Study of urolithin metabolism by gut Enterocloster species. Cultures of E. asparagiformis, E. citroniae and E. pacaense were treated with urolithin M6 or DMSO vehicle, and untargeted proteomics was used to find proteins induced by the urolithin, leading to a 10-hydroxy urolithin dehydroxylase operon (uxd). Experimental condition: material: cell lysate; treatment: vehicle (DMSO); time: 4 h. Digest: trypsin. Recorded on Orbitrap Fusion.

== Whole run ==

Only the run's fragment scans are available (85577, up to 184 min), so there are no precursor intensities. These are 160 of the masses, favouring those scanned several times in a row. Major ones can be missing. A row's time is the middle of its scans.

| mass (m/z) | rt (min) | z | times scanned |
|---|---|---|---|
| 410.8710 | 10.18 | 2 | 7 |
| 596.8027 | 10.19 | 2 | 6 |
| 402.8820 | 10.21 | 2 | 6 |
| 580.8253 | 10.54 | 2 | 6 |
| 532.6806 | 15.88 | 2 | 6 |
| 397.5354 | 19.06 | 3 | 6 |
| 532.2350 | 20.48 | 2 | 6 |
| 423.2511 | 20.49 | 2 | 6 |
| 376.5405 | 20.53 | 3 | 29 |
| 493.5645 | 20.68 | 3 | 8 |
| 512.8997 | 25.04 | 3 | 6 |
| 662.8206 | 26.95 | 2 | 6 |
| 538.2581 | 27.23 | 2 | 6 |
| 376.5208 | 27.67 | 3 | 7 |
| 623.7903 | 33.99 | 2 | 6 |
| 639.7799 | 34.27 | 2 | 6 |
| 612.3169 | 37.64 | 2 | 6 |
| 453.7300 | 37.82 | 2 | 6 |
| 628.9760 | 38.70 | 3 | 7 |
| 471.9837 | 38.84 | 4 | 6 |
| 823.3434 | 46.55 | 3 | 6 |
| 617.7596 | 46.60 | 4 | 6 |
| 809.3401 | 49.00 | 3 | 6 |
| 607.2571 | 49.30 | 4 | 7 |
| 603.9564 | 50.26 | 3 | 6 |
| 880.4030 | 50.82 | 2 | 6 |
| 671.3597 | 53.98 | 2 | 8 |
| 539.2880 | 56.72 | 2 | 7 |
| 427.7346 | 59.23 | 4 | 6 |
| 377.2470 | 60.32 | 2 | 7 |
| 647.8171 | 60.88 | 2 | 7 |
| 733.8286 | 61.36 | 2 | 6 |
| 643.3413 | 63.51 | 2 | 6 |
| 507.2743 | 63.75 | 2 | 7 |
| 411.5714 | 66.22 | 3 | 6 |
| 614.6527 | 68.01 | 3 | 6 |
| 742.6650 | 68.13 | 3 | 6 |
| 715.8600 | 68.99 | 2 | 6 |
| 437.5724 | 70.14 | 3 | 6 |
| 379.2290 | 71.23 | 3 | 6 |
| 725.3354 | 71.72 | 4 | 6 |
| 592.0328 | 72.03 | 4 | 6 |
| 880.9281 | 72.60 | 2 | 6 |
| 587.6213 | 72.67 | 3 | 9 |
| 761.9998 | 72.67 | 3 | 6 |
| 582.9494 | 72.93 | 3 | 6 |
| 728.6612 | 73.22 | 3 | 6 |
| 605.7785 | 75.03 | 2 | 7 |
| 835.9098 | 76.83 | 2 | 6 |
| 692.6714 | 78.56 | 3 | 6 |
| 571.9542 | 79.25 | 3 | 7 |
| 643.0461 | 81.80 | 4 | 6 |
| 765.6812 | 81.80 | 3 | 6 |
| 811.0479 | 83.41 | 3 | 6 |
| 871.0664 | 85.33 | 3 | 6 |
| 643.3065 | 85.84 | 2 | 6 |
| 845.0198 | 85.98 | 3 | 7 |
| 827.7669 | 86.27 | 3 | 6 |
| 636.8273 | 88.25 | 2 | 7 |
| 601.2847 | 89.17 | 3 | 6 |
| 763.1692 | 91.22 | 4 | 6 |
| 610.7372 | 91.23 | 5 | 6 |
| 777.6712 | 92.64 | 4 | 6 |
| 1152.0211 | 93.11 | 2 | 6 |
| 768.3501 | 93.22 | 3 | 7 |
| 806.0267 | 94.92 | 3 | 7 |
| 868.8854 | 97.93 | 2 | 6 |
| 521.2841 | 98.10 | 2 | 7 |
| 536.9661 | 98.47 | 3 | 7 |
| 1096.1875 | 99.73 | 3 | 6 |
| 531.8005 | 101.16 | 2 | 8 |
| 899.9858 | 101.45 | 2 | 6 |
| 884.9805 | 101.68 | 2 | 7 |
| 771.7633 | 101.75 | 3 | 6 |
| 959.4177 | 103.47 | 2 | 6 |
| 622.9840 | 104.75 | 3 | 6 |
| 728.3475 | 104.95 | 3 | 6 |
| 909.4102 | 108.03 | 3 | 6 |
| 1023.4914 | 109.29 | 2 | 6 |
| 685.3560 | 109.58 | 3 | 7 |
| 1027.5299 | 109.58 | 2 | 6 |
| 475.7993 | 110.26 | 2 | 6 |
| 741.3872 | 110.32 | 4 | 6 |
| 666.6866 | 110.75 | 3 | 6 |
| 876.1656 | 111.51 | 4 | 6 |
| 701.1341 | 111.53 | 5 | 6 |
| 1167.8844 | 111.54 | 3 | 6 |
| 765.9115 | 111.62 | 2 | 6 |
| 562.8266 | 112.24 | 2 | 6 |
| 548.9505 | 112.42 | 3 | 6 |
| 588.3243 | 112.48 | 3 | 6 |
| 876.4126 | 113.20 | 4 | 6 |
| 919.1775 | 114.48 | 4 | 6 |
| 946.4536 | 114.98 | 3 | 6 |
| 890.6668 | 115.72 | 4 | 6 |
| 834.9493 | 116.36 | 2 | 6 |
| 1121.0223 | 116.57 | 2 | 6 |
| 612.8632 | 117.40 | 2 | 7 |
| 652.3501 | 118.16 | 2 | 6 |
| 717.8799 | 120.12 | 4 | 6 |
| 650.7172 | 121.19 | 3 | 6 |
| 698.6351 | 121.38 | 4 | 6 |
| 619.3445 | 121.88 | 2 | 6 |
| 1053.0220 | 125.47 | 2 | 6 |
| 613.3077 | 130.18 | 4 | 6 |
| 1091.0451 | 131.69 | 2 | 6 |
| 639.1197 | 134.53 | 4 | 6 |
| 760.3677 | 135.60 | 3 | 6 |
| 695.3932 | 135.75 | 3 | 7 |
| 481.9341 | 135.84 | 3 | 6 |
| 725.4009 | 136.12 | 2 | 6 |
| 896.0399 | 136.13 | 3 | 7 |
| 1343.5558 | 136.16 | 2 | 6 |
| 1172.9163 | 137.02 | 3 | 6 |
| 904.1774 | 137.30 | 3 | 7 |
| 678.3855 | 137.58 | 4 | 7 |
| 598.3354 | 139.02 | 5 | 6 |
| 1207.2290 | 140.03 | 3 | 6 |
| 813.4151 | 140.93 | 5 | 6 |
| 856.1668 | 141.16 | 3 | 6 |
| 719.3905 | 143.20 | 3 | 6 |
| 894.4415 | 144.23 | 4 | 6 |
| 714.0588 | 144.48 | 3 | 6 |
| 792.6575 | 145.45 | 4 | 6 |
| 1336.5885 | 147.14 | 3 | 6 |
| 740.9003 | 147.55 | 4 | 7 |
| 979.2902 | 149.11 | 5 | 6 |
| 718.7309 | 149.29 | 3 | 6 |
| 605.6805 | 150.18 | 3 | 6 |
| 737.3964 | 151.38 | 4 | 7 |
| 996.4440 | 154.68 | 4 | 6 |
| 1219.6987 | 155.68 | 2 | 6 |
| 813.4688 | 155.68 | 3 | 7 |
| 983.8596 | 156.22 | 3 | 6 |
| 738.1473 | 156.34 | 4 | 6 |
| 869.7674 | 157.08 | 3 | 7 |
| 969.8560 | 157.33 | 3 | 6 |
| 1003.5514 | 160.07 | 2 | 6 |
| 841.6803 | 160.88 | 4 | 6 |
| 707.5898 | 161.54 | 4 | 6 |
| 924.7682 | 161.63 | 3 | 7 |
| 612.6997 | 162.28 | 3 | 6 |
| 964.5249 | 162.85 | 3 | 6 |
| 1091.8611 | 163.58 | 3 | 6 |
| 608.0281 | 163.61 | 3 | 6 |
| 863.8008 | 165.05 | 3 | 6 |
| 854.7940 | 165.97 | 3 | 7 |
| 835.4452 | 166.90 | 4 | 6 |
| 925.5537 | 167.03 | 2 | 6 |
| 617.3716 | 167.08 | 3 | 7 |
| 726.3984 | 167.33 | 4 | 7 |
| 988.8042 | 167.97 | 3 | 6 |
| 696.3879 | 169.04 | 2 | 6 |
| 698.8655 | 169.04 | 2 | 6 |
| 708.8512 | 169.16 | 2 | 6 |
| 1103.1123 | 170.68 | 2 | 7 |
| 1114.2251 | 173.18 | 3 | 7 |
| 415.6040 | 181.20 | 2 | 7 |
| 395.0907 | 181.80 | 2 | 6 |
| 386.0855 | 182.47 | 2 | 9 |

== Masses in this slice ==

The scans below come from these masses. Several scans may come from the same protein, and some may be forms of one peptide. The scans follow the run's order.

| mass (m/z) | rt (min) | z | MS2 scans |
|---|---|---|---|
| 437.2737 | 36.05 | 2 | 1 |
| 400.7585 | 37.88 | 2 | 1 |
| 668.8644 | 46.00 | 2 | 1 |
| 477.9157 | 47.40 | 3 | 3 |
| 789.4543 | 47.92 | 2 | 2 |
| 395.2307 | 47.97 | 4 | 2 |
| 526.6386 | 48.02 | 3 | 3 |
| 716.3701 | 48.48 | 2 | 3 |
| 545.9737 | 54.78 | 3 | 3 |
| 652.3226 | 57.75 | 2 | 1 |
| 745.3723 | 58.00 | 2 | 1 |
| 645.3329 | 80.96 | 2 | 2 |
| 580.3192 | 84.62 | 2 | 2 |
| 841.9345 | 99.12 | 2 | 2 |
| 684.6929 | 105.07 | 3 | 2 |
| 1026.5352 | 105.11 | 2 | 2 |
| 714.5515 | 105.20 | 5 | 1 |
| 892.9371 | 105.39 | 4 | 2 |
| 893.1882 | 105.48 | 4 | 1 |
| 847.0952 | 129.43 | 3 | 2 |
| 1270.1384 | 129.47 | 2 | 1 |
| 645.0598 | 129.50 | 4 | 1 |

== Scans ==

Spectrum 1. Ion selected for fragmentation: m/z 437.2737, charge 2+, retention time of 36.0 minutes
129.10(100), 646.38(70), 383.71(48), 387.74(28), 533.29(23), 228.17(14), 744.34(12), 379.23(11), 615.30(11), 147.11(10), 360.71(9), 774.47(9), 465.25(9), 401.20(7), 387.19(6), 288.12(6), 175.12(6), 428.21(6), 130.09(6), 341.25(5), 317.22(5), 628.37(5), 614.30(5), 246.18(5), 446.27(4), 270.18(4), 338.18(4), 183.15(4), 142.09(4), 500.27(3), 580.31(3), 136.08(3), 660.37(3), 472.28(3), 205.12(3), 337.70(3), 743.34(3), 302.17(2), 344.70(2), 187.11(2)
Candidate peptides:
1. VKISEAVK (almost certain)
Annotated peaks: 147.11 [y1] | 246.18 [y2] | 317.22 [y3] | 533.29 [y5] | 646.38 [y6] | 774.47 [y7] | 387.74 [y7²⁺] | 228.17 [b2] | 341.25 [b3] | 628.37 [b6] | 129.10 [y1-H2O] | 130.09 [y1-NH3] | 379.23 [y7-NH3²⁺] | 288.12 [int(SEA)] | 387.19 [int(SEAV)] | 401.20 [int(ISEA)]

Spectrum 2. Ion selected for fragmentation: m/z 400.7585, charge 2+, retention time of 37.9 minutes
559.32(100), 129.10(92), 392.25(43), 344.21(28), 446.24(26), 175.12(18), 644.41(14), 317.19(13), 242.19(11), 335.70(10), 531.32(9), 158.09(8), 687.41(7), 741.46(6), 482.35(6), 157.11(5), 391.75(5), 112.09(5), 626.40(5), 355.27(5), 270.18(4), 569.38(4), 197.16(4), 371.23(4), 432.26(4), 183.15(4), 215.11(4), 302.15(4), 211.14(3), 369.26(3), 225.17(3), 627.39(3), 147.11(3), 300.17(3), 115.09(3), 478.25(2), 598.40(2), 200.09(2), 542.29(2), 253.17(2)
Candidate peptides:
1. RLVLSGR (almost certain)
Annotated peaks: 175.12 [y1] | 432.26 [y4] | 531.32 [y5] | 644.41 [y6] | 369.26 [b3] | 482.35 [b4] | 569.38 [b5] | 626.40 [b6] | 157.11 [y1-H2O] | 158.09 [y1-NH3] | 215.11 [y2-NH3] | 302.15 [y3-NH3] | 253.17 [b2-NH3] | 598.40 [a6] | 391.75 [parent-H2O²⁺] | 392.25 [parent-NH3²⁺] | 112.09 [R-NH3 immonium]
Another precursor seems to contribute: LKLEAAR [z=2] - 242.19 [b2] | 317.19 [y3] | 355.27 [b3] | 446.24 [y4] | 559.32 [y5] | 687.41 [y6]

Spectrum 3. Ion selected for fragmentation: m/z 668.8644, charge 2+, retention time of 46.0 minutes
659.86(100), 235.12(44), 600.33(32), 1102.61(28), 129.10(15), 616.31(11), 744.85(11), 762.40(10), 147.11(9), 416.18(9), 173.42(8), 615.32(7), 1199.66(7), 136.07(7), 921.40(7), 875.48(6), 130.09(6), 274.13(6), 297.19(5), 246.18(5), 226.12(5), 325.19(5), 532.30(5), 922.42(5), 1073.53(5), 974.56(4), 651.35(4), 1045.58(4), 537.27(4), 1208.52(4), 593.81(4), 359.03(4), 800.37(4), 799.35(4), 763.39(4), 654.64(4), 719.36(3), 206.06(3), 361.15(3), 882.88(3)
Candidate peptides:
1. HPGAVLTEGQTVK (almost certain)
Annotated peaks: 147.11 [y1] | 246.18 [y2] | 532.30 [y5] | 762.40 [y7] | 875.48 [y8] | 974.56 [y9] | 1045.58 [y10] | 1102.61 [y11] | 1199.66 [y12] | 600.33 [y12²⁺] | 235.12 [b2] | 129.10 [y1-H2O] | 130.09 [y1-NH3] | 274.13 [b3-H2O] | 1073.53 [b11-H2O] | 537.27 [b11-H2O²⁺] | 659.86 [parent-H2O²⁺] | 226.12 [int(PGA)] | 325.19 [int(PGAV)] | 416.18 [int(TEGQ)]

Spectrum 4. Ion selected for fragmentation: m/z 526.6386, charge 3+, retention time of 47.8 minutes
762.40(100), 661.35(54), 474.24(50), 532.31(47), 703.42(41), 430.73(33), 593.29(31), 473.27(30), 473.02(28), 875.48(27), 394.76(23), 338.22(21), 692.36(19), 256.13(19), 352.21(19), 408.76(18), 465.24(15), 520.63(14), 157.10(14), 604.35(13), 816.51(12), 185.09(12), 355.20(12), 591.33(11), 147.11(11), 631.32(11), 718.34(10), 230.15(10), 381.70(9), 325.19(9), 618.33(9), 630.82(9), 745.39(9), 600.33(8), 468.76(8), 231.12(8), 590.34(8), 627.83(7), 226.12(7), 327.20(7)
Compared with scan 3, this peptide measures about 241.18 Da heavier. Shared peaks include scan 3's y1, y5, y7, y8 and y12²⁺.
Candidate peptides:
1. IKHPGAVLTEGQTVK (almost certain)
Annotated peaks: 147.11 [y1] | 532.31 [y5] | 661.35 [y6] | 762.40 [y7] | 381.70 [y7²⁺] | 875.48 [y8] | 600.33 [y12²⁺] | 604.35 [b6] | 703.42 [b7] | 352.21 [b7²⁺] | 816.51 [b8] | 408.76 [b8²⁺] | 591.33 [y12-H2O²⁺] | 520.63 [parent-H2O³⁺] | 226.12 [int(PGA)] | 325.19 [int(PGAV)]

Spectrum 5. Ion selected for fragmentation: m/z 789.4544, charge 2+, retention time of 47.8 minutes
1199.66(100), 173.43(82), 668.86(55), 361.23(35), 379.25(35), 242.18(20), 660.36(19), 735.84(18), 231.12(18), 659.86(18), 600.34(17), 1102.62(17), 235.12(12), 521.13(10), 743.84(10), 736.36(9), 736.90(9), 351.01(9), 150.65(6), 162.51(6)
Compared with scan 3, this peptide measures about 241.18 Da heavier. The peaks in common include that scan's y11, y12 and y12²⁺.
Candidate peptides:
1. IKHPGAVLTEGQTVK (about even)
Annotated peaks: 1102.62 [y11] | 1199.66 [y12] | 600.34 [y12²⁺] | 668.86 [y13²⁺] | 242.18 [b2] | 379.25 [b3] | 659.86 [y13-H2O²⁺] | 660.36 [y13-NH3²⁺] | 361.23 [b3-H2O] | 235.12 [int(HP)]

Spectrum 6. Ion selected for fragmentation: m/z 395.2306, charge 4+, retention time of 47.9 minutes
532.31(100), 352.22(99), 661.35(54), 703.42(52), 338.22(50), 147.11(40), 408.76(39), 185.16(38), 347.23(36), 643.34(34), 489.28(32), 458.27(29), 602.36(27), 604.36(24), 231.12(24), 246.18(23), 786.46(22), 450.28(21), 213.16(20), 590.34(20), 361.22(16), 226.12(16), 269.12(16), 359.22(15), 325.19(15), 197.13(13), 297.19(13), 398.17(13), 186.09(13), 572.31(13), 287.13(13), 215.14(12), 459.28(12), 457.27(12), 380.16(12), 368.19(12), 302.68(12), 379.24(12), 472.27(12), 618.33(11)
Same neutral mass as scan 4, at another charge and at about the same time. Recurring here: scan 4's b6, b7, b7²⁺, b8²⁺, y1, y5 and y6.
Candidate peptides:
1. IKHPGAVLTEGQTVK (almost certain)
Annotated peaks: 147.11 [y1] | 246.18 [y2] | 347.23 [y3] | 532.31 [y5] | 661.35 [y6] | 379.24 [b3] | 604.36 [b6] | 302.68 [b6²⁺] | 703.42 [b7] | 352.22 [b7²⁺] | 408.76 [b8²⁺] | 459.28 [b9²⁺] | 643.34 [y6-H2O] | 450.28 [b9-H2O²⁺] | 185.16 [int(VL-CO)] | 186.09 [int(GQ)] | 197.13 [int(LT-H2O)] | 213.16 [int(VL)] | 215.14 [int(LT)] | 226.12 [int(PGA)] | 269.12 [int(GQT-H2O)] | 287.13 [int(GQT)] | 325.19 [int(PGAV)]

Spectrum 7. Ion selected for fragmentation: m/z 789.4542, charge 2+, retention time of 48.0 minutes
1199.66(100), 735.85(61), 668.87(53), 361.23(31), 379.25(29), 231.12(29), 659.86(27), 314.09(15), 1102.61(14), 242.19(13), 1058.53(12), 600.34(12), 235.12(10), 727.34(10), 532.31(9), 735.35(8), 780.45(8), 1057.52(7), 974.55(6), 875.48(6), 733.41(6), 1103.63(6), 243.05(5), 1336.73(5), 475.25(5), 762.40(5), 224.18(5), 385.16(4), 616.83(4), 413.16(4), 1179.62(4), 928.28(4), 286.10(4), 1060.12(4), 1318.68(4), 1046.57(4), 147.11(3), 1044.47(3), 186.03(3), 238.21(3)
The same neutral mass as scan 4, in a different charge state and at about the same time. The peaks in common include that scan's y1, y5, y7, y8 and y12²⁺.
Candidate peptides:
1. IKHPGAVLTEGQTVK (almost certain)
Annotated peaks: 147.11 [y1] | 532.31 [y5] | 762.40 [y7] | 875.48 [y8] | 974.55 [y9] | 1102.61 [y11] | 1199.66 [y12] | 600.34 [y12²⁺] | 1336.73 [y13] | 668.87 [y13²⁺] | 242.19 [b2] | 379.25 [b3] | 1103.63 [b11] | 659.86 [y13-H2O²⁺] | 224.18 [b2-H2O] | 361.23 [b3-H2O] | 780.45 [parent-H2O²⁺] | 235.12 [int(HP)]

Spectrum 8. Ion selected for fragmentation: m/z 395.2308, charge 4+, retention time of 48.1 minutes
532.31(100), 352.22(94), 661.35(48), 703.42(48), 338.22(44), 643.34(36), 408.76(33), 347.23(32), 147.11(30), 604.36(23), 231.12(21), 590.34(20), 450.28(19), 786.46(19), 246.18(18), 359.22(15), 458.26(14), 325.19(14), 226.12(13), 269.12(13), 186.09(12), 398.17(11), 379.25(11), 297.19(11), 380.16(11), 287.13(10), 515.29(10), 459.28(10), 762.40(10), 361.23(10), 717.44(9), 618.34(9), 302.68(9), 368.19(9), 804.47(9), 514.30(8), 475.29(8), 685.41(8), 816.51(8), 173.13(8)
The same neutral mass as scan 4, at another charge and at about the same time. The peaks in common include scan 4's b7, b7²⁺, b8, b8²⁺, y1, y5, y6 and y7.
Candidate peptides:
1. IKHPGAVLTEGQTVK (almost certain)
Annotated peaks: 147.11 [y1] | 246.18 [y2] | 347.23 [y3] | 475.29 [y4] | 532.31 [y5] | 661.35 [y6] | 762.40 [y7] | 379.25 [b3] | 604.36 [b6] | 302.68 [b6²⁺] | 703.42 [b7] | 352.22 [b7²⁺] | 816.51 [b8] | 408.76 [b8²⁺] | 459.28 [b9²⁺] | 458.26 [y4-NH3] | 514.30 [y5-H2O] | 515.29 [y5-NH3] | 643.34 [y6-H2O] | 361.23 [b3-H2O] | 685.41 [b7-H2O] | 450.28 [b9-H2O²⁺] | 186.09 [int(GQ)] | 226.12 [int(PGA)] | 269.12 [int(GQT-H2O)] | 287.13 [int(GQT)] | 325.19 [int(PGAV)]

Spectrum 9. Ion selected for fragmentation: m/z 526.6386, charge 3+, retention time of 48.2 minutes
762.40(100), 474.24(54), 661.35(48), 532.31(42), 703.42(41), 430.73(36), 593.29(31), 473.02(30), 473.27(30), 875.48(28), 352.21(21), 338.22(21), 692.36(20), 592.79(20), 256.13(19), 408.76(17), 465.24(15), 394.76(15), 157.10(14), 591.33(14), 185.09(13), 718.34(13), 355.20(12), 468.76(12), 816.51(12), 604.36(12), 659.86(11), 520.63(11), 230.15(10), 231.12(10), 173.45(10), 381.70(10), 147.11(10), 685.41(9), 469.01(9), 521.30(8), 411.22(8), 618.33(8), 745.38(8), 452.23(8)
The same precursor as scan 4 and at about the same time. Shared peaks include that scan's b8, b8²⁺, y1, y5, y6, y7, y7²⁺ and y8.
Candidate peptides:
1. IKHPGAVLTEGQTVK (highly likely)
Annotated peaks: 147.11 [y1] | 532.31 [y5] | 661.35 [y6] | 762.40 [y7] | 381.70 [y7²⁺] | 875.48 [y8] | 604.36 [b6] | 703.42 [b7] | 352.21 [b7²⁺] | 816.51 [b8] | 408.76 [b8²⁺] | 591.33 [y12-H2O²⁺] | 659.86 [y13-H2O²⁺] | 685.41 [b7-H2O] | 520.63 [parent-H2O³⁺]

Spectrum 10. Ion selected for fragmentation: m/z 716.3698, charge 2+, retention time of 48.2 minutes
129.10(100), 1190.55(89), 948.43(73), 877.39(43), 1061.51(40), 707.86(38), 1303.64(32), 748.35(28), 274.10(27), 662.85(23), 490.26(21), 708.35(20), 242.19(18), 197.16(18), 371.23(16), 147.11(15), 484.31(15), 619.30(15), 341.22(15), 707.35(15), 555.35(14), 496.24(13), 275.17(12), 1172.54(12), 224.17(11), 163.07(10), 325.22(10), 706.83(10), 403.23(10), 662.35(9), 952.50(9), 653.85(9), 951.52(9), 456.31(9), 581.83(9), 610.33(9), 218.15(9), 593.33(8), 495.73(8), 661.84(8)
Candidate peptides:
1. KIELAEEESGAGAK (almost certain)
Annotated peaks: 147.11 [y1] | 218.15 [y2] | 275.17 [y3] | 403.23 [y5] | 490.26 [y6] | 619.30 [y7] | 748.35 [y8] | 877.39 [y9] | 948.43 [y10] | 1061.51 [y11] | 1190.55 [y12] | 1303.64 [y13] | 242.19 [b2] | 371.23 [b3] | 484.31 [b4] | 555.35 [b5] | 129.10 [y1-H2O] | 1172.54 [y12-H2O] | 224.17 [b2-H2O] | 274.10 [int(ESG)]

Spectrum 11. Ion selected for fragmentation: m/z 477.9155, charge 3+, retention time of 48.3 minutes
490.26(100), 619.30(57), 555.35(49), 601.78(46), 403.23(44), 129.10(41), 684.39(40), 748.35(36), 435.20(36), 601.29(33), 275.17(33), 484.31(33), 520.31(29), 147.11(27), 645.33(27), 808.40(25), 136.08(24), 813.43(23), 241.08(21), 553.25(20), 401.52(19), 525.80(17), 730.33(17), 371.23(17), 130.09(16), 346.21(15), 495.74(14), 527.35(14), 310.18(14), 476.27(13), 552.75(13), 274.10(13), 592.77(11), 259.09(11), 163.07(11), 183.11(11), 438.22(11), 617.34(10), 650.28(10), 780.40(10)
The same neutral mass as scan 10, at another charge and at about the same time. Recurring here: scan 10's b4, b5, y1, y3, y5, y6, y7 and y8.
Candidate peptides:
1. KIELAEEESGAGAK (almost certain)
Annotated peaks: 147.11 [y1] | 275.17 [y3] | 346.21 [y4] | 403.23 [y5] | 490.26 [y6] | 619.30 [y7] | 748.35 [y8] | 371.23 [b3] | 484.31 [b4] | 555.35 [b5] | 684.39 [b6] | 813.43 [b7] | 129.10 [y1-H2O] | 130.09 [y1-NH3] | 730.33 [y8-H2O] | 527.35 [a5] | 241.08 [int(EE-H2O)] | 259.09 [int(EE)] | 274.10 [int(ESG)]

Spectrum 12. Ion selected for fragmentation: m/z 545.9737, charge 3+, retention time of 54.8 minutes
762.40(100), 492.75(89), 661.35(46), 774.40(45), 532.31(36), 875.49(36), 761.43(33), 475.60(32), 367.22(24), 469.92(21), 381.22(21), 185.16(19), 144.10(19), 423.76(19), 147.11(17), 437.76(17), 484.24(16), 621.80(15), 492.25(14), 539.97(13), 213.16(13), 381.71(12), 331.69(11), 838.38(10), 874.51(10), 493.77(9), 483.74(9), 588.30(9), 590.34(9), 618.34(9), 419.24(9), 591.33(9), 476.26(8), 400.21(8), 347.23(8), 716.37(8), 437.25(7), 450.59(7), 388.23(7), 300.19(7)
Relative to scan 8, this peptide measures about 58.01 Da heavier. Shared peaks include scan 8's y1, y3, y5, y6 and y7. Shifted by that mass, divided by the ion's charge: that scan's b3 to 437.25, b6²⁺ to 331.69, b7 to 761.43, b7²⁺ to 381.22, b8 to 874.51.
Candidate peptides:
1. IK(+58.01)HPGAVLTEGQTVK (more likely than not)
Annotated peaks: 147.11 [y1] | 347.23 [y3] | 532.31 [y5] | 661.35 [y6] | 762.40 [y7] | 875.49 [y8] | 300.19 [b2] | 437.25 [b3] | 331.69 [b6²⁺] | 761.43 [b7] | 381.22 [b7²⁺] | 874.51 [b8] | 437.76 [b8²⁺] | 419.24 [b3-H2O] | 539.97 [parent-H2O³⁺] | 185.16 [int(VL-CO)] | 213.16 [int(VL)]

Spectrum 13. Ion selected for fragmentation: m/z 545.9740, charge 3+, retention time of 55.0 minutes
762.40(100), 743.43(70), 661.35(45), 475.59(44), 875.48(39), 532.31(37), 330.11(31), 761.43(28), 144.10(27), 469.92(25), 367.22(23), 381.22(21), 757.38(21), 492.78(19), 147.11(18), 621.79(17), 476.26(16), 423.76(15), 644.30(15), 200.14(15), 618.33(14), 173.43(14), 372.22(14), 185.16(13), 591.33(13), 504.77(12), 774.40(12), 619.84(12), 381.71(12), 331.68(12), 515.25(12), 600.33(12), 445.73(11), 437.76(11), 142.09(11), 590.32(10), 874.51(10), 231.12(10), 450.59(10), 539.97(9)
Compared with scan 8, the neutral mass is about 58.01 Da heavier. Recurring here: scan 8's y1, y5, y6 and y7. Moved by the same mass, divided by the ion's charge: scan 8's b6²⁺ to 331.68, b7 to 761.43, b7²⁺ to 381.22, b8 to 874.51, b8²⁺ to 437.76.
Candidate peptides:
1. IK(+58.01)HPGAVLTEGQTVK (more likely than not)
Annotated peaks: 147.11 [y1] | 532.31 [y5] | 661.35 [y6] | 762.40 [y7] | 875.48 [y8] | 600.33 [y12²⁺] | 591.33 [b5] | 331.68 [b6²⁺] | 761.43 [b7] | 381.22 [b7²⁺] | 874.51 [b8] | 437.76 [b8²⁺] | 142.09 [b2-NH3²⁺] | 372.22 [b7-H2O²⁺] | 539.97 [parent-H2O³⁺]

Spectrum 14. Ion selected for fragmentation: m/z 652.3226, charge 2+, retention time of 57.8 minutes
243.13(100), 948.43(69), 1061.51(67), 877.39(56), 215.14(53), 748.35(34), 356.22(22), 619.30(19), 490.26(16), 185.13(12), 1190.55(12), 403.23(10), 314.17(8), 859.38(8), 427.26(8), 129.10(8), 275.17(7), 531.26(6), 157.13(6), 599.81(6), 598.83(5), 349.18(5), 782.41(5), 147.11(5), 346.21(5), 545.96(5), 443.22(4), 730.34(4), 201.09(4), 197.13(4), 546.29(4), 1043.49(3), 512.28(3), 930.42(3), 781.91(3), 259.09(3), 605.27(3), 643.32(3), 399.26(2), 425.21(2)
Relative to scan 11, this peptide measures about 128.09 Da lighter. The peaks in common include scan 11's y1, y3, y4, y5, y6, y7 and y8. Shifted by that mass: that scan's b3 to 243.13 (b2 here), b4 to 356.22 (b3 here), b5 to 427.26 (b4 here).
Candidate peptides:
1. IELAEEESGAGAK (almost certain)
Annotated peaks: 147.11 [y1] | 275.17 [y3] | 346.21 [y4] | 403.23 [y5] | 490.26 [y6] | 619.30 [y7] | 748.35 [y8] | 877.39 [y9] | 948.43 [y10] | 1061.51 [y11] | 531.26 [y11²⁺] | 1190.55 [y12] | 243.13 [b2] | 356.22 [b3] | 427.26 [b4] | 129.10 [y1-H2O] | 730.34 [y8-H2O] | 859.38 [y9-H2O] | 930.42 [y10-H2O] | 1043.49 [y11-H2O] | 215.14 [a2] | 399.26 [a4] | 643.32 [parent-H2O²⁺] | 157.13 [int(LA-CO)] | 185.13 [int(LA)] | 201.09 [int(AE)] | 259.09 [int(EE)] | 314.17 [int(ELA)] | 443.22 [int(ELAE)]

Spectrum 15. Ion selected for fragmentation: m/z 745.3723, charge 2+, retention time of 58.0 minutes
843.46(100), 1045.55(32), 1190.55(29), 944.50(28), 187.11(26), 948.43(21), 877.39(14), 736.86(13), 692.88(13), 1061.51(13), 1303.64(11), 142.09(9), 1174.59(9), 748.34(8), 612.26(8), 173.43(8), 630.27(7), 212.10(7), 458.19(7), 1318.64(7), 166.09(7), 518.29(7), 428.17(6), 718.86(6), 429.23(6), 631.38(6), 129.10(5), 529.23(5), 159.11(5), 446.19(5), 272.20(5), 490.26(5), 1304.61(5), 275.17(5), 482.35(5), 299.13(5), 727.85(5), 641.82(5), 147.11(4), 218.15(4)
Relative to scan 10, the neutral mass is about 58.00 Da heavier. The peaks in common include scan 10's y3, y6, y8, y9, y10, y11, y12 and y13. Moved by the same mass: scan 10's b3 to 429.23.
Candidate peptides:
1. K(+58.01)IELAEEESGAGAK (more likely than not)
Annotated peaks: 147.11 [y1] | 218.15 [y2] | 275.17 [y3] | 490.26 [y6] | 748.34 [y8] | 877.39 [y9] | 948.43 [y10] | 1061.51 [y11] | 1190.55 [y12] | 1303.64 [y13] | 429.23 [b3] | 129.10 [y1-H2O] | 159.11 [a1] | 272.20 [a2] | 736.86 [parent-NH3²⁺]

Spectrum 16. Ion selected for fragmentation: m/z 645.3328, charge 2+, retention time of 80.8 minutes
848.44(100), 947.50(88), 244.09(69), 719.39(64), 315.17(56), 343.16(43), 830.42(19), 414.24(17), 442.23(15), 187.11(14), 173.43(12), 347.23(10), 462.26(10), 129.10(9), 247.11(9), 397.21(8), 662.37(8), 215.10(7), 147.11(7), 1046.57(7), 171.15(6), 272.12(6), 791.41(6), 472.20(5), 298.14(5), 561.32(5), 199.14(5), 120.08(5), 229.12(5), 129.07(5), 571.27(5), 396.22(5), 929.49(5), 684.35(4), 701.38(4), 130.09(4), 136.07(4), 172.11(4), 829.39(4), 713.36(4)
Candidate peptides:
1. AGDVVEGTVDSLK (about even)
2. AGDVVEGTVDSIK (about even)
The I/L forms fit the peaks equally well.
Annotated peaks for the first candidate: 147.11 [y1] | 347.23 [y3] | 462.26 [y4] | 561.32 [y5] | 662.37 [y6] | 719.39 [y7] | 848.44 [y8] | 947.50 [y9] | 1046.57 [y10] | 129.07 [b2] | 244.09 [b3] | 343.16 [b4] | 442.23 [b5] | 571.27 [b6] | 129.10 [y1-H2O] | 130.09 [y1-NH3] | 701.38 [y7-H2O] | 830.42 [y8-H2O] | 929.49 [y9-H2O] | 315.17 [a4] | 414.24 [a5] | 171.15 [int(VV-CO)] | 187.11 [int(DV-CO)] | 199.14 [int(VV)] | 215.10 [int(DV)] | 229.12 [int(VE)] | 272.12 [int(GDV)]

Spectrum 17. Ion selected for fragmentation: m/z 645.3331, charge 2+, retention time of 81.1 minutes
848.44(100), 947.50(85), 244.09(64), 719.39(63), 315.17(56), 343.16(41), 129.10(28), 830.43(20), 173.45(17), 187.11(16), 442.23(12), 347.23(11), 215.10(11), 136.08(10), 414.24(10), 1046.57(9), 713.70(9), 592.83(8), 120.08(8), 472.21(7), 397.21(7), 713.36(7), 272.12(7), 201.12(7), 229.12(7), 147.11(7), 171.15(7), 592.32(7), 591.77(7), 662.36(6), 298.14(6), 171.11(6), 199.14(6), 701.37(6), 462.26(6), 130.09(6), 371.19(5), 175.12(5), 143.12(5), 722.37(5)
Candidate peptides:
1. AGDVVEGTVDSLK (about even)
2. AGDVVEGTVDSIK (about even)
The I/L forms fit the peaks equally well.
Annotated peaks for the first candidate: 147.11 [y1] | 347.23 [y3] | 462.26 [y4] | 719.39 [y7] | 848.44 [y8] | 947.50 [y9] | 1046.57 [y10] | 244.09 [b3] | 343.16 [b4] | 442.23 [b5] | 129.10 [y1-H2O] | 130.09 [y1-NH3] | 830.43 [y8-H2O] | 315.17 [a4] | 414.24 [a5] | 171.15 [int(VV-CO)] | 187.11 [int(DV-CO)] | 199.14 [int(VV)] | 201.12 [int(TV)] | 215.10 [int(DV)] | 229.12 [int(VE)] | 272.12 [int(GDV)] | 371.19 [int(GDVV)]

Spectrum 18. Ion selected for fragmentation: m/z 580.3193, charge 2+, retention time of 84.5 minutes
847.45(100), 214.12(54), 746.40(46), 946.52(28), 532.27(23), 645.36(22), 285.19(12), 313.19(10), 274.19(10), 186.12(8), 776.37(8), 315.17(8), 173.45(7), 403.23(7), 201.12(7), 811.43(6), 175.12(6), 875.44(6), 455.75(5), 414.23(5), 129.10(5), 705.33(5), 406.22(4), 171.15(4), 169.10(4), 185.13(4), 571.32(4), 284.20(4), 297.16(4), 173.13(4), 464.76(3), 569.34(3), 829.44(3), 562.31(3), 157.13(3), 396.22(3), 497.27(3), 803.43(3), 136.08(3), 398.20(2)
Candidate peptides:
1. GGVVTTLEEVR (almost certain)
Annotated peaks: 175.12 [y1] | 274.19 [y2] | 403.23 [y3] | 532.27 [y4] | 645.36 [y5] | 746.40 [y6] | 847.45 [y7] | 946.52 [y8] | 214.12 [b3] | 313.19 [b4] | 414.23 [b5] | 829.44 [y7-H2O] | 464.76 [y8-H2O²⁺] | 396.22 [b5-H2O] | 497.27 [b6-H2O] | 186.12 [a3] | 285.19 [a4] | 571.32 [parent-H2O²⁺] | 173.13 [int(VT-CO)] | 201.12 [int(VT)]

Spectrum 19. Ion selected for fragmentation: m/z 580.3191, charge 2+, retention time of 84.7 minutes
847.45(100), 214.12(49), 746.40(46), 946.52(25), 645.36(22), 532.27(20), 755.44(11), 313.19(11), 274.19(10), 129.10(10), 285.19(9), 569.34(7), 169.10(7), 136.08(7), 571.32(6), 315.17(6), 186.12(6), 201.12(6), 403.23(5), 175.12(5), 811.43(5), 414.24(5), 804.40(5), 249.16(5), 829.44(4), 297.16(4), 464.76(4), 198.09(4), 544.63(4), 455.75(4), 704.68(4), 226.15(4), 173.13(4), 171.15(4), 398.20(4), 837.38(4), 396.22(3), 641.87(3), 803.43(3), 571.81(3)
The same precursor as scan 18 and at about the same time. Recurring here: scan 18's y1, y2, y3, y4, y5, y6, y7 and y8.
Candidate peptides:
1. GGVVTTLEEVR (almost certain)
Annotated peaks: 175.12 [y1] | 274.19 [y2] | 403.23 [y3] | 532.27 [y4] | 645.36 [y5] | 746.40 [y6] | 847.45 [y7] | 946.52 [y8] | 214.12 [b3] | 313.19 [b4] | 414.24 [b5] | 829.44 [y7-H2O] | 464.76 [y8-H2O²⁺] | 396.22 [b5-H2O] | 186.12 [a3] | 285.19 [a4] | 571.81 [parent-NH3²⁺] | 173.13 [int(VT-CO)] | 201.12 [int(VT)]

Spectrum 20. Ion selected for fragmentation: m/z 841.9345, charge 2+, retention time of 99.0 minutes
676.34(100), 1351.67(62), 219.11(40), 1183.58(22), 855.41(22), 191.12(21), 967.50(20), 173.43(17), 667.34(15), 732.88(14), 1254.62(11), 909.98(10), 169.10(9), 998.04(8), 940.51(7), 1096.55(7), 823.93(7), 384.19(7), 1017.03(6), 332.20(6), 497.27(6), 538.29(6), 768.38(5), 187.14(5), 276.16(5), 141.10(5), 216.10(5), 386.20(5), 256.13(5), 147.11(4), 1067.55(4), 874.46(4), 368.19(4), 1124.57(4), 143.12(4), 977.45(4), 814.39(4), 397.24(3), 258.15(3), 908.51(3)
Candidate peptides:
1. AFIPASQLSTEYVEK (almost certain)
Annotated peaks: 147.11 [y1] | 276.16 [y2] | 538.29 [y4] | 667.34 [y5] | 768.38 [y6] | 855.41 [y7] | 1096.55 [y9] | 1183.58 [y10] | 1254.62 [y11] | 1351.67 [y12] | 676.34 [y12²⁺] | 732.88 [y13²⁺] | 219.11 [b2] | 332.20 [b3] | 258.15 [y2-H2O] | 191.12 [a2] | 141.10 [int(PA-CO)] | 169.10 [int(PA)] | 216.10 [int(SQ)] | 256.13 [int(PAS)] | 384.19 [int(PASQ)] | 497.27 [int(PASQL)]

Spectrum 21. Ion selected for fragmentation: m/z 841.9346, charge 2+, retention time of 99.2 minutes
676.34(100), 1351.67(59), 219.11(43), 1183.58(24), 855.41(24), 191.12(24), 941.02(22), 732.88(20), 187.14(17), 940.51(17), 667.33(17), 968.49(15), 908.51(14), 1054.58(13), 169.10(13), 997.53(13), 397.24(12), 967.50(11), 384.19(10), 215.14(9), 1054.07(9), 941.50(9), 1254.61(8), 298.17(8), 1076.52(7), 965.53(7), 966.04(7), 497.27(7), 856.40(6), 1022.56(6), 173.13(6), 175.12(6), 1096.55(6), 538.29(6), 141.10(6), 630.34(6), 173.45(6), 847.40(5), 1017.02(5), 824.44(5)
Same precursor as scan 20 and at about the same time. Recurring here: scan 20's y5, y7, y9, y10, y11, y12, y12²⁺ and y13²⁺.
Candidate peptides:
1. AFIPASQLSTEYVEK (almost certain)
Annotated peaks: 538.29 [y4] | 667.33 [y5] | 855.41 [y7] | 968.49 [y8] | 1096.55 [y9] | 1183.58 [y10] | 1254.61 [y11] | 1351.67 [y12] | 676.34 [y12²⁺] | 732.88 [y13²⁺] | 219.11 [b2] | 191.12 [a2] | 141.10 [int(PA-CO)] | 169.10 [int(PA)] | 384.19 [int(PASQ)] | 497.27 [int(PASQL)]

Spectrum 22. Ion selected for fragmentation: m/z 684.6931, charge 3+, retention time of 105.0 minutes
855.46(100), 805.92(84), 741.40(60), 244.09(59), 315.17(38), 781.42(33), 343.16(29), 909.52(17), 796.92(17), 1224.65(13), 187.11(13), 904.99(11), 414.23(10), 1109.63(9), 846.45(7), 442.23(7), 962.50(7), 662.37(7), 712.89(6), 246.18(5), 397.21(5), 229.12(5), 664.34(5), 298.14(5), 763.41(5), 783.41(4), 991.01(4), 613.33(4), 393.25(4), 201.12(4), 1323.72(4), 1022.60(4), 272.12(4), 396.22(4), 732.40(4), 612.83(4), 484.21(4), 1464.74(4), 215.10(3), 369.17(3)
Candidate peptides:
1. AGDVVEGTVDSIKPYGAFVK (almost certain)
Annotated peaks: 246.18 [y2] | 393.25 [y3] | 781.42 [y7] | 909.52 [y8] | 1022.60 [y9] | 1109.63 [y10] | 1224.65 [y11] | 612.83 [y11²⁺] | 1323.72 [y12] | 662.37 [y12²⁺] | 712.89 [y13²⁺] | 741.40 [y14²⁺] | 805.92 [y15²⁺] | 855.46 [y16²⁺] | 904.99 [y17²⁺] | 962.50 [y18²⁺] | 991.01 [y19²⁺] | 244.09 [b3] | 343.16 [b4] | 442.23 [b5] | 732.40 [y14-H2O²⁺] | 796.92 [y15-H2O²⁺] | 846.45 [y16-H2O²⁺] | 315.17 [a4] | 414.23 [a5] | 187.11 [int(DV-CO)] | 201.12 [int(TV)] | 215.10 [int(DV)] | 229.12 [int(VE)] | 272.12 [int(GDV)] | 613.33 [y11²⁺ isotope]

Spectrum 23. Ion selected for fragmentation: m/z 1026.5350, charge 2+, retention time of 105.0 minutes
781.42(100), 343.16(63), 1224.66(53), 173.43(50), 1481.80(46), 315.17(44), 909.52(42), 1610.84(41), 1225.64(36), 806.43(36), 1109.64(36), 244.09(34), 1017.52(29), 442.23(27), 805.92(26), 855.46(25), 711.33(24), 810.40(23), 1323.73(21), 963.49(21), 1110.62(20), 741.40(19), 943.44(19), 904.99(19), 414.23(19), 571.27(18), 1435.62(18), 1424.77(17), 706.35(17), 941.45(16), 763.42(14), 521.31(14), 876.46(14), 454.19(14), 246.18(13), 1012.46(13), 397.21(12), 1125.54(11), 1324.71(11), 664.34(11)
The same neutral mass as scan 22, at another charge and at about the same time. The peaks in common include scan 22's y8, y10, y11, y12, y14²⁺, y15²⁺, y16²⁺ and y17²⁺.
Candidate peptides:
1. AGDVVEGTVDSIKPYGAFVK (almost certain)
Annotated peaks: 246.18 [y2] | 521.31 [y5] | 781.42 [y7] | 909.52 [y8] | 1109.64 [y10] | 1224.66 [y11] | 1323.73 [y12] | 1424.77 [y13] | 1481.80 [y14] | 741.40 [y14²⁺] | 1610.84 [y15] | 805.92 [y15²⁺] | 855.46 [y16²⁺] | 904.99 [y17²⁺] | 244.09 [b3] | 343.16 [b4] | 442.23 [b5] | 571.27 [b6] | 943.44 [b10] | 711.33 [b8-H2O] | 810.40 [b9-H2O] | 1012.46 [b11-H2O] | 1125.54 [b12-H2O] | 315.17 [a4] | 414.23 [a5] | 1017.52 [parent-H2O²⁺] | 806.43 [y15²⁺ isotope]

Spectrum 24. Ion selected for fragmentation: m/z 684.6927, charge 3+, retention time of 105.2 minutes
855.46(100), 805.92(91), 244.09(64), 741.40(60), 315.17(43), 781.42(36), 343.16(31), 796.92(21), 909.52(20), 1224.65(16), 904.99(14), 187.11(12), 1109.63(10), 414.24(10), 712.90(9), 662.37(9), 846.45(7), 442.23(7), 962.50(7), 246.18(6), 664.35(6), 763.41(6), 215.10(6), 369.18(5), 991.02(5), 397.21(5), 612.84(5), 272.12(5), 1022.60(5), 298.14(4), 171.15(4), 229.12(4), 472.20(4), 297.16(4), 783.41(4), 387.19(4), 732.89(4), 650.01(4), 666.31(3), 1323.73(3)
Same neutral mass as scan 23, at another charge and at about the same time. Shared peaks include that scan's y8, y10, y11, y12, y14²⁺, y15²⁺, y16²⁺ and y17²⁺.
Candidate peptides:
1. AGDVVEGTVDSIKPYGAFVK (almost certain)
Annotated peaks: 246.18 [y2] | 781.42 [y7] | 909.52 [y8] | 1022.60 [y9] | 1109.63 [y10] | 1224.65 [y11] | 612.84 [y11²⁺] | 1323.73 [y12] | 662.37 [y12²⁺] | 712.90 [y13²⁺] | 741.40 [y14²⁺] | 805.92 [y15²⁺] | 855.46 [y16²⁺] | 904.99 [y17²⁺] | 962.50 [y18²⁺] | 991.02 [y19²⁺] | 244.09 [b3] | 343.16 [b4] | 442.23 [b5] | 732.89 [y14-NH3²⁺] | 796.92 [y15-H2O²⁺] | 846.45 [y16-H2O²⁺] | 315.17 [a4] | 414.24 [a5] | 187.11 [int(DV-CO)] | 215.10 [int(DV)] | 229.12 [int(VE)] | 272.12 [int(GDV)] | 387.19 [int(VEGT)]

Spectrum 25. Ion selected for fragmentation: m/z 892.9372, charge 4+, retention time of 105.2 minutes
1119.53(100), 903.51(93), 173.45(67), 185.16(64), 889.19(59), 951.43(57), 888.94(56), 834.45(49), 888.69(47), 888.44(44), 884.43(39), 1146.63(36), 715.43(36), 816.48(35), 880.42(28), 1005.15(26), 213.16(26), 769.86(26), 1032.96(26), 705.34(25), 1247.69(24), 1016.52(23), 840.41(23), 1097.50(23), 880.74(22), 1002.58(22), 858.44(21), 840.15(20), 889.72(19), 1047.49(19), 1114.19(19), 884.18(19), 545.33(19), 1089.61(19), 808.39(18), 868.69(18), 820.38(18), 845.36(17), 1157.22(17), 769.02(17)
Candidate peptides:
1. VLSEQTAEREEHETFDYKETGSVSTGLGDLLK (almost certain)
Annotated peaks: 545.33 [y5] | 715.43 [y7] | 816.48 [y8] | 903.51 [y9] | 1002.58 [y10] | 1089.61 [y11] | 1146.63 [y12] | 1247.69 [y13] | 834.45 [y16²⁺] | 1047.49 [y28³⁺] | 1119.53 [y30³⁺] | 1157.22 [y31³⁺] | 213.16 [b2] | 705.34 [b12²⁺] | 769.86 [b13²⁺] | 820.38 [b14²⁺] | 951.43 [b16²⁺] | 1032.96 [b17²⁺] | 840.41 [b8-H2O] | 185.16 [a2] | 888.44 [parent-H2O⁴⁺] | 888.69 [parent-NH3⁴⁺] | 888.94 [parent-NH3⁴⁺ isotope] | 889.19 [parent-NH3⁴⁺ 2nd isotope]

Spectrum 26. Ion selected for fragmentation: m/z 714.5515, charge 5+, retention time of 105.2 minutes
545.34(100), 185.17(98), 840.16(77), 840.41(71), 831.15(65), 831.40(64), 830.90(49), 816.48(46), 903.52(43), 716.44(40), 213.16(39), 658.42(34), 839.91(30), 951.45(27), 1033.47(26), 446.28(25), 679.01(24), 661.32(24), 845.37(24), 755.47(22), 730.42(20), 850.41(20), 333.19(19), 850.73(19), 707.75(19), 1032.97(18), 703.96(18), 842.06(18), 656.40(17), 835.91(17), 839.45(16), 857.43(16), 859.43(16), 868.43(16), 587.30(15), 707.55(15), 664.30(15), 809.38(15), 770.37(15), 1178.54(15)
The same neutral mass as scan 25, in a different charge state and at about the same time. Recurring here: scan 25's b2, b16²⁺, b17²⁺, y5, y8 and y9.
Candidate peptides:
1. VLSEQTAEREEHETFDYKETGSVSTGLGDLLK (about even)
Annotated peaks: 545.34 [y5] | 658.42 [y6] | 816.48 [y8] | 903.52 [y9] | 213.16 [b2] | 951.45 [b16²⁺] | 1032.97 [b17²⁺] | 840.41 [b8-H2O] | 185.17 [a2] | 1033.47 [b17²⁺ isotope]

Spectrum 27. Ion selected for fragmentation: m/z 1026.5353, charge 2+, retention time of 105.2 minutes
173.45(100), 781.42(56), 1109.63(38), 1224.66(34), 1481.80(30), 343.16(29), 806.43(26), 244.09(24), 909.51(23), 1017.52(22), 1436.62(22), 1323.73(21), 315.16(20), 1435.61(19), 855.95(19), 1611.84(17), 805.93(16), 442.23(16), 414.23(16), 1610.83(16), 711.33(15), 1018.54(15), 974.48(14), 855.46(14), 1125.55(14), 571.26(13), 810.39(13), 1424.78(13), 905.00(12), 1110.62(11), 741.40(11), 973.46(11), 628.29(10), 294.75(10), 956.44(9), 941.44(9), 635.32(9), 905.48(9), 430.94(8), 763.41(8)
The same neutral mass as scan 24, at another charge and at about the same time. Shared peaks include that scan's y8, y10, y11, y12, y14²⁺, y15²⁺, y16²⁺ and y17²⁺.
Candidate peptides:
1. AGDVVEGTVDSIKPYGAFVK (almost certain)
Annotated peaks: 781.42 [y7] | 909.51 [y8] | 1109.63 [y10] | 1224.66 [y11] | 1323.73 [y12] | 1424.78 [y13] | 1481.80 [y14] | 741.40 [y14²⁺] | 1610.83 [y15] | 805.93 [y15²⁺] | 855.46 [y16²⁺] | 905.00 [y17²⁺] | 244.09 [b3] | 343.16 [b4] | 442.23 [b5] | 571.26 [b6] | 628.29 [b7] | 711.33 [b8-H2O] | 810.39 [b9-H2O] | 1125.55 [b12-H2O] | 315.16 [a4] | 414.23 [a5] | 1017.52 [parent-H2O²⁺] | 635.32 [int(PYGAFV)] | 806.43 [y15²⁺ isotope] | 1611.84 [y15 isotope]

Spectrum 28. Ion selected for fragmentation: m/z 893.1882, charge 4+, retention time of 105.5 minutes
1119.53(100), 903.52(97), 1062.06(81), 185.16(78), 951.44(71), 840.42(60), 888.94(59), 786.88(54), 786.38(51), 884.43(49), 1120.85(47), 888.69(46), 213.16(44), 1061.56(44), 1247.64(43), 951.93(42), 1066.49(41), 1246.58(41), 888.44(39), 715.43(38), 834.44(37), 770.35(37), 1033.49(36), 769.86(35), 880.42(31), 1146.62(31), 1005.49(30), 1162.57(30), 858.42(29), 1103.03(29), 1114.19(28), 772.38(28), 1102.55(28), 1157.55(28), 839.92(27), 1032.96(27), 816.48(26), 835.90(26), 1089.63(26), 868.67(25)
Candidate peptides:
1. VLSEQTAEREEHETFDYKETGSVSTGLGDLLK selected as M+1 (highly likely)
Annotated peaks: 715.43 [y7] | 816.48 [y8] | 903.52 [y9] | 1089.63 [y11] | 834.44 [y16²⁺] | 1119.53 [y30³⁺] | 213.16 [b2] | 858.42 [b8] | 769.86 [b13²⁺] | 951.44 [b16²⁺] | 1032.96 [b17²⁺] | 840.42 [b8-H2O] | 185.16 [a2] | 888.44 [parent-H2O⁴⁺] | 888.69 [parent-NH3⁴⁺] | 888.94 [parent-NH3⁴⁺ isotope]

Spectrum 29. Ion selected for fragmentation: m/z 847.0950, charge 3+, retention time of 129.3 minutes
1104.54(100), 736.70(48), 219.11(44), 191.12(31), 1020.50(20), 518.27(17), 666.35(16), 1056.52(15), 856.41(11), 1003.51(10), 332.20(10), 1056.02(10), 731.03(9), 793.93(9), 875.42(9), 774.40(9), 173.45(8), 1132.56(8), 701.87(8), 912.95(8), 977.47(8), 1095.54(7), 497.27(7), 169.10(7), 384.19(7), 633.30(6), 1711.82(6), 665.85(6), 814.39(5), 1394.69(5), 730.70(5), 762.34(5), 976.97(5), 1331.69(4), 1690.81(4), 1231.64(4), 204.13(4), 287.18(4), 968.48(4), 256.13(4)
Relative to scan 21, this peptide measures about 856.41 Da heavier. Shared peaks include that scan's b2. Moved by the same mass: scan 21's y4 to 1394.69 (y11 here), y7 to 1711.82 (y14 here).
Candidate peptides:
1. AFIPASQLSTEYVEKLEDWQGK (almost certain)
Annotated peaks: 204.13 [y2] | 518.27 [y4] | 633.30 [y5] | 762.34 [y6] | 875.42 [y7] | 1003.51 [y8] | 1132.56 [y9] | 1231.64 [y10] | 1394.69 [y11] | 1711.82 [y14] | 856.41 [y14²⁺] | 912.95 [y15²⁺] | 976.97 [y16²⁺] | 1020.50 [y17²⁺] | 1056.02 [y18²⁺] | 736.70 [y19³⁺] | 774.40 [y20³⁺] | 219.11 [b2] | 332.20 [b3] | 1104.54 [b19²⁺] | 968.48 [y16-NH3²⁺] | 1095.54 [b19-H2O²⁺] | 191.12 [a2] | 169.10 [int(PA)] | 256.13 [int(PAS)] | 384.19 [int(PASQ)] | 497.27 [int(PASQL)] | 977.47 [y16²⁺ isotope] | 1056.52 [y18²⁺ isotope]

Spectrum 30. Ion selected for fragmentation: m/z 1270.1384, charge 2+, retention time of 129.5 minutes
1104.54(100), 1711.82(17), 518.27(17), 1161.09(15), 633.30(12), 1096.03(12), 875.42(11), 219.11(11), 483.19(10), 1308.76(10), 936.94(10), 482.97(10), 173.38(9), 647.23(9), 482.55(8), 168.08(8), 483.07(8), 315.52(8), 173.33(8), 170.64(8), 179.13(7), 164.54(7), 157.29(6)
The same neutral mass as scan 29, at another charge and at about the same time. The peaks in common include that scan's b2, b19²⁺, y4, y5, y7 and y14.
Candidate peptides:
1. AFIPASQLSTEYVEKLEDWQGK (highly likely)
Annotated peaks: 518.27 [y4] | 633.30 [y5] | 875.42 [y7] | 1711.82 [y14] | 1161.09 [y20²⁺] | 219.11 [b2] | 1104.54 [b19²⁺] | 1096.03 [b19-NH3²⁺]

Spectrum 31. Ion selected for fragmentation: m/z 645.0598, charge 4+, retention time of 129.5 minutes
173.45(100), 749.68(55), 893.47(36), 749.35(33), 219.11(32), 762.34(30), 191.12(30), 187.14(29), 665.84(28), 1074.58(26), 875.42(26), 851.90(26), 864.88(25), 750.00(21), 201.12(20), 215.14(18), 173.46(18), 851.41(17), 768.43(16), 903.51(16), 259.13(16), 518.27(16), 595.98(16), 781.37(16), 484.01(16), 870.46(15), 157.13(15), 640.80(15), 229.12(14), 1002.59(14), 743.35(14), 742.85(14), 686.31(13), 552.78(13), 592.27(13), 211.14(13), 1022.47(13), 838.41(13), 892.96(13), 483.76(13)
Candidate peptides:
1. AFIPASQLSTEYVEKLEDWQGK with a calcium ion in place of two protons (+37.947 Da) (unlocalised) (about even)
Annotated peaks: 518.27 [y4] | 762.34 [y6] | 875.42 [y7] | 749.35 [y19³⁺] | 219.11 [b2] | 851.90 [b15²⁺] | 191.12 [a2] | 640.80 [parent-NH3⁴⁺] | 749.68 [y19³⁺ isotope]

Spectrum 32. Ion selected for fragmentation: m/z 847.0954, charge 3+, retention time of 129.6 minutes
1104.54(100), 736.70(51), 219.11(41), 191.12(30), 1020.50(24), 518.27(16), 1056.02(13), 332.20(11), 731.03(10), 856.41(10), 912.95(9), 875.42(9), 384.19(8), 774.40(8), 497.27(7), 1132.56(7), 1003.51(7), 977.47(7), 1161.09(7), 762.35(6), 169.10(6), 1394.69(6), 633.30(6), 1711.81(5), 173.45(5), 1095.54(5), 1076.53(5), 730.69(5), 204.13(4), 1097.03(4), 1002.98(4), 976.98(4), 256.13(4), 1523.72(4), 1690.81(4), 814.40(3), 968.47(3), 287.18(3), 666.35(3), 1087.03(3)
The same precursor as scan 29 and at about the same time. Shared peaks include scan 29's y14, y14²⁺, y15²⁺, y16²⁺, y17²⁺, y18²⁺, y19³⁺ and y20³⁺.
Candidate peptides:
1. AFIPASQLSTEYVEKLEDWQGK (almost certain)
Annotated peaks: 204.13 [y2] | 518.27 [y4] | 633.30 [y5] | 762.35 [y6] | 875.42 [y7] | 1003.51 [y8] | 1132.56 [y9] | 1394.69 [y11] | 1711.81 [y14] | 856.41 [y14²⁺] | 912.95 [y15²⁺] | 976.98 [y16²⁺] | 1020.50 [y17²⁺] | 1056.02 [y18²⁺] | 736.70 [y19³⁺] | 1161.09 [y20²⁺] | 774.40 [y20³⁺] | 219.11 [b2] | 332.20 [b3] | 1104.54 [b19²⁺] | 968.47 [y16-NH3²⁺] | 1002.98 [b18-NH3²⁺] | 1095.54 [b19-H2O²⁺] | 191.12 [a2] | 169.10 [int(PA)] | 256.13 [int(PAS)] | 384.19 [int(PASQ)] | 497.27 [int(PASQL)]

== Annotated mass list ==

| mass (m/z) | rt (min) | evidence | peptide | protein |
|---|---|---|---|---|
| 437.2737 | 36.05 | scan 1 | VKISEAVK | S1 RNA-binding domain-containing protein (A0A3E2VE16) |
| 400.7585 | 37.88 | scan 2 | RLVLSGR | S1 RNA-binding domain-containing protein (A0A3E2VE16) |
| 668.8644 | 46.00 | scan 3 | HPGAVLTEGQTVK | S1 RNA-binding domain-containing protein (A0A3E2VE16) |
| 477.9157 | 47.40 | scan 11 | KIELAEEESGAGAK | S1 RNA-binding domain-containing protein (A0A3E2VE16) |
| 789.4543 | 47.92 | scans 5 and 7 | IKHPGAVLTEGQTVK | S1 RNA-binding domain-containing protein (A0A3E2VE16) |
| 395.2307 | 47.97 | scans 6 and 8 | IKHPGAVLTEGQTVK | S1 RNA-binding domain-containing protein (A0A3E2VE16) |
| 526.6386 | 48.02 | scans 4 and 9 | IKHPGAVLTEGQTVK | S1 RNA-binding domain-containing protein (A0A3E2VE16) |
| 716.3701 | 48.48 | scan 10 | KIELAEEESGAGAK | S1 RNA-binding domain-containing protein (A0A3E2VE16) |
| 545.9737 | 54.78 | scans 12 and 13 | IK(+58.01)HPGAVLTEGQTVK (uncertain) | S1 RNA-binding domain-containing protein (A0A3E2VE16), if the peptide is right |
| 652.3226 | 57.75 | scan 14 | IELAEEESGAGAK | S1 RNA-binding domain-containing protein (A0A3E2VE16) |
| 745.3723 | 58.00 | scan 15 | K(+58.01)IELAEEESGAGAK (uncertain) | S1 RNA-binding domain-containing protein (A0A3E2VE16), if the peptide is right |
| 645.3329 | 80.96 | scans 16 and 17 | AGDVVEGTVDSLK (I or L uncertain) | S1 RNA-binding domain-containing protein (A0A3E2VE16) |
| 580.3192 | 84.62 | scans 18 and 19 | GGVVTTLEEVR | S1 RNA-binding domain-containing protein (A0A3E2VE16) |
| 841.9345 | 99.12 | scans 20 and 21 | AFIPASQLSTEYVEK | S1 RNA-binding domain-containing protein (A0A3E2VE16) |
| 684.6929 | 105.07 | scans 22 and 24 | AGDVVEGTVDSIKPYGAFVK | S1 RNA-binding domain-containing protein (A0A3E2VE16) |
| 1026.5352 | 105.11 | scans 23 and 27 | AGDVVEGTVDSIKPYGAFVK | S1 RNA-binding domain-containing protein (A0A3E2VE16) |
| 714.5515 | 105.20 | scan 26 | VLSEQTAEREEHETFDYKETGSVSTGLGDLLK (uncertain) | S1 RNA-binding domain-containing protein (A0A3E2VE16), if the peptide is right |
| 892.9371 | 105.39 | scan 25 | VLSEQTAEREEHETFDYKETGSVSTGLGDLLK | S1 RNA-binding domain-containing protein (A0A3E2VE16) |
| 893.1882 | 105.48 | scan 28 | VLSEQTAEREEHETFDYKETGSVSTGLGDLLK selected as M+1 | S1 RNA-binding domain-containing protein (A0A3E2VE16) |
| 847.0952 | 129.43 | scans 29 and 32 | AFIPASQLSTEYVEKLEDWQGK | S1 RNA-binding domain-containing protein (A0A3E2VE16) |
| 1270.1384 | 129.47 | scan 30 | AFIPASQLSTEYVEKLEDWQGK | S1 RNA-binding domain-containing protein (A0A3E2VE16) |
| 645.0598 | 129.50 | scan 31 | AFIPASQLSTEYVEKLEDWQGK, carrying a calcium ion in place of two protons (+37.947 Da) at an undetermined site (only a guess) | S1 RNA-binding domain-containing protein (A0A3E2VE16), if the peptide is right |

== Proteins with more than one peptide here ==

- Scans 1, 2, 3, 4, 6, 7, 8, 9, 10, 11, 14, 16, 17, 18, 19, 20, 21, 22, 23, 24, 25, 27, 28, 29, 30 and 32: 12 peptides of S1 RNA-binding domain-containing protein (ABID13_001865, A0A3E2VE16, Enterocloster citroniae). These scans cover residues 55-68, 84-124, 139-145, 165-184, 203-217 and 234-265 of its 269 residues. Scans 5, 12, 13, 15, 26 and 31 may belong here too.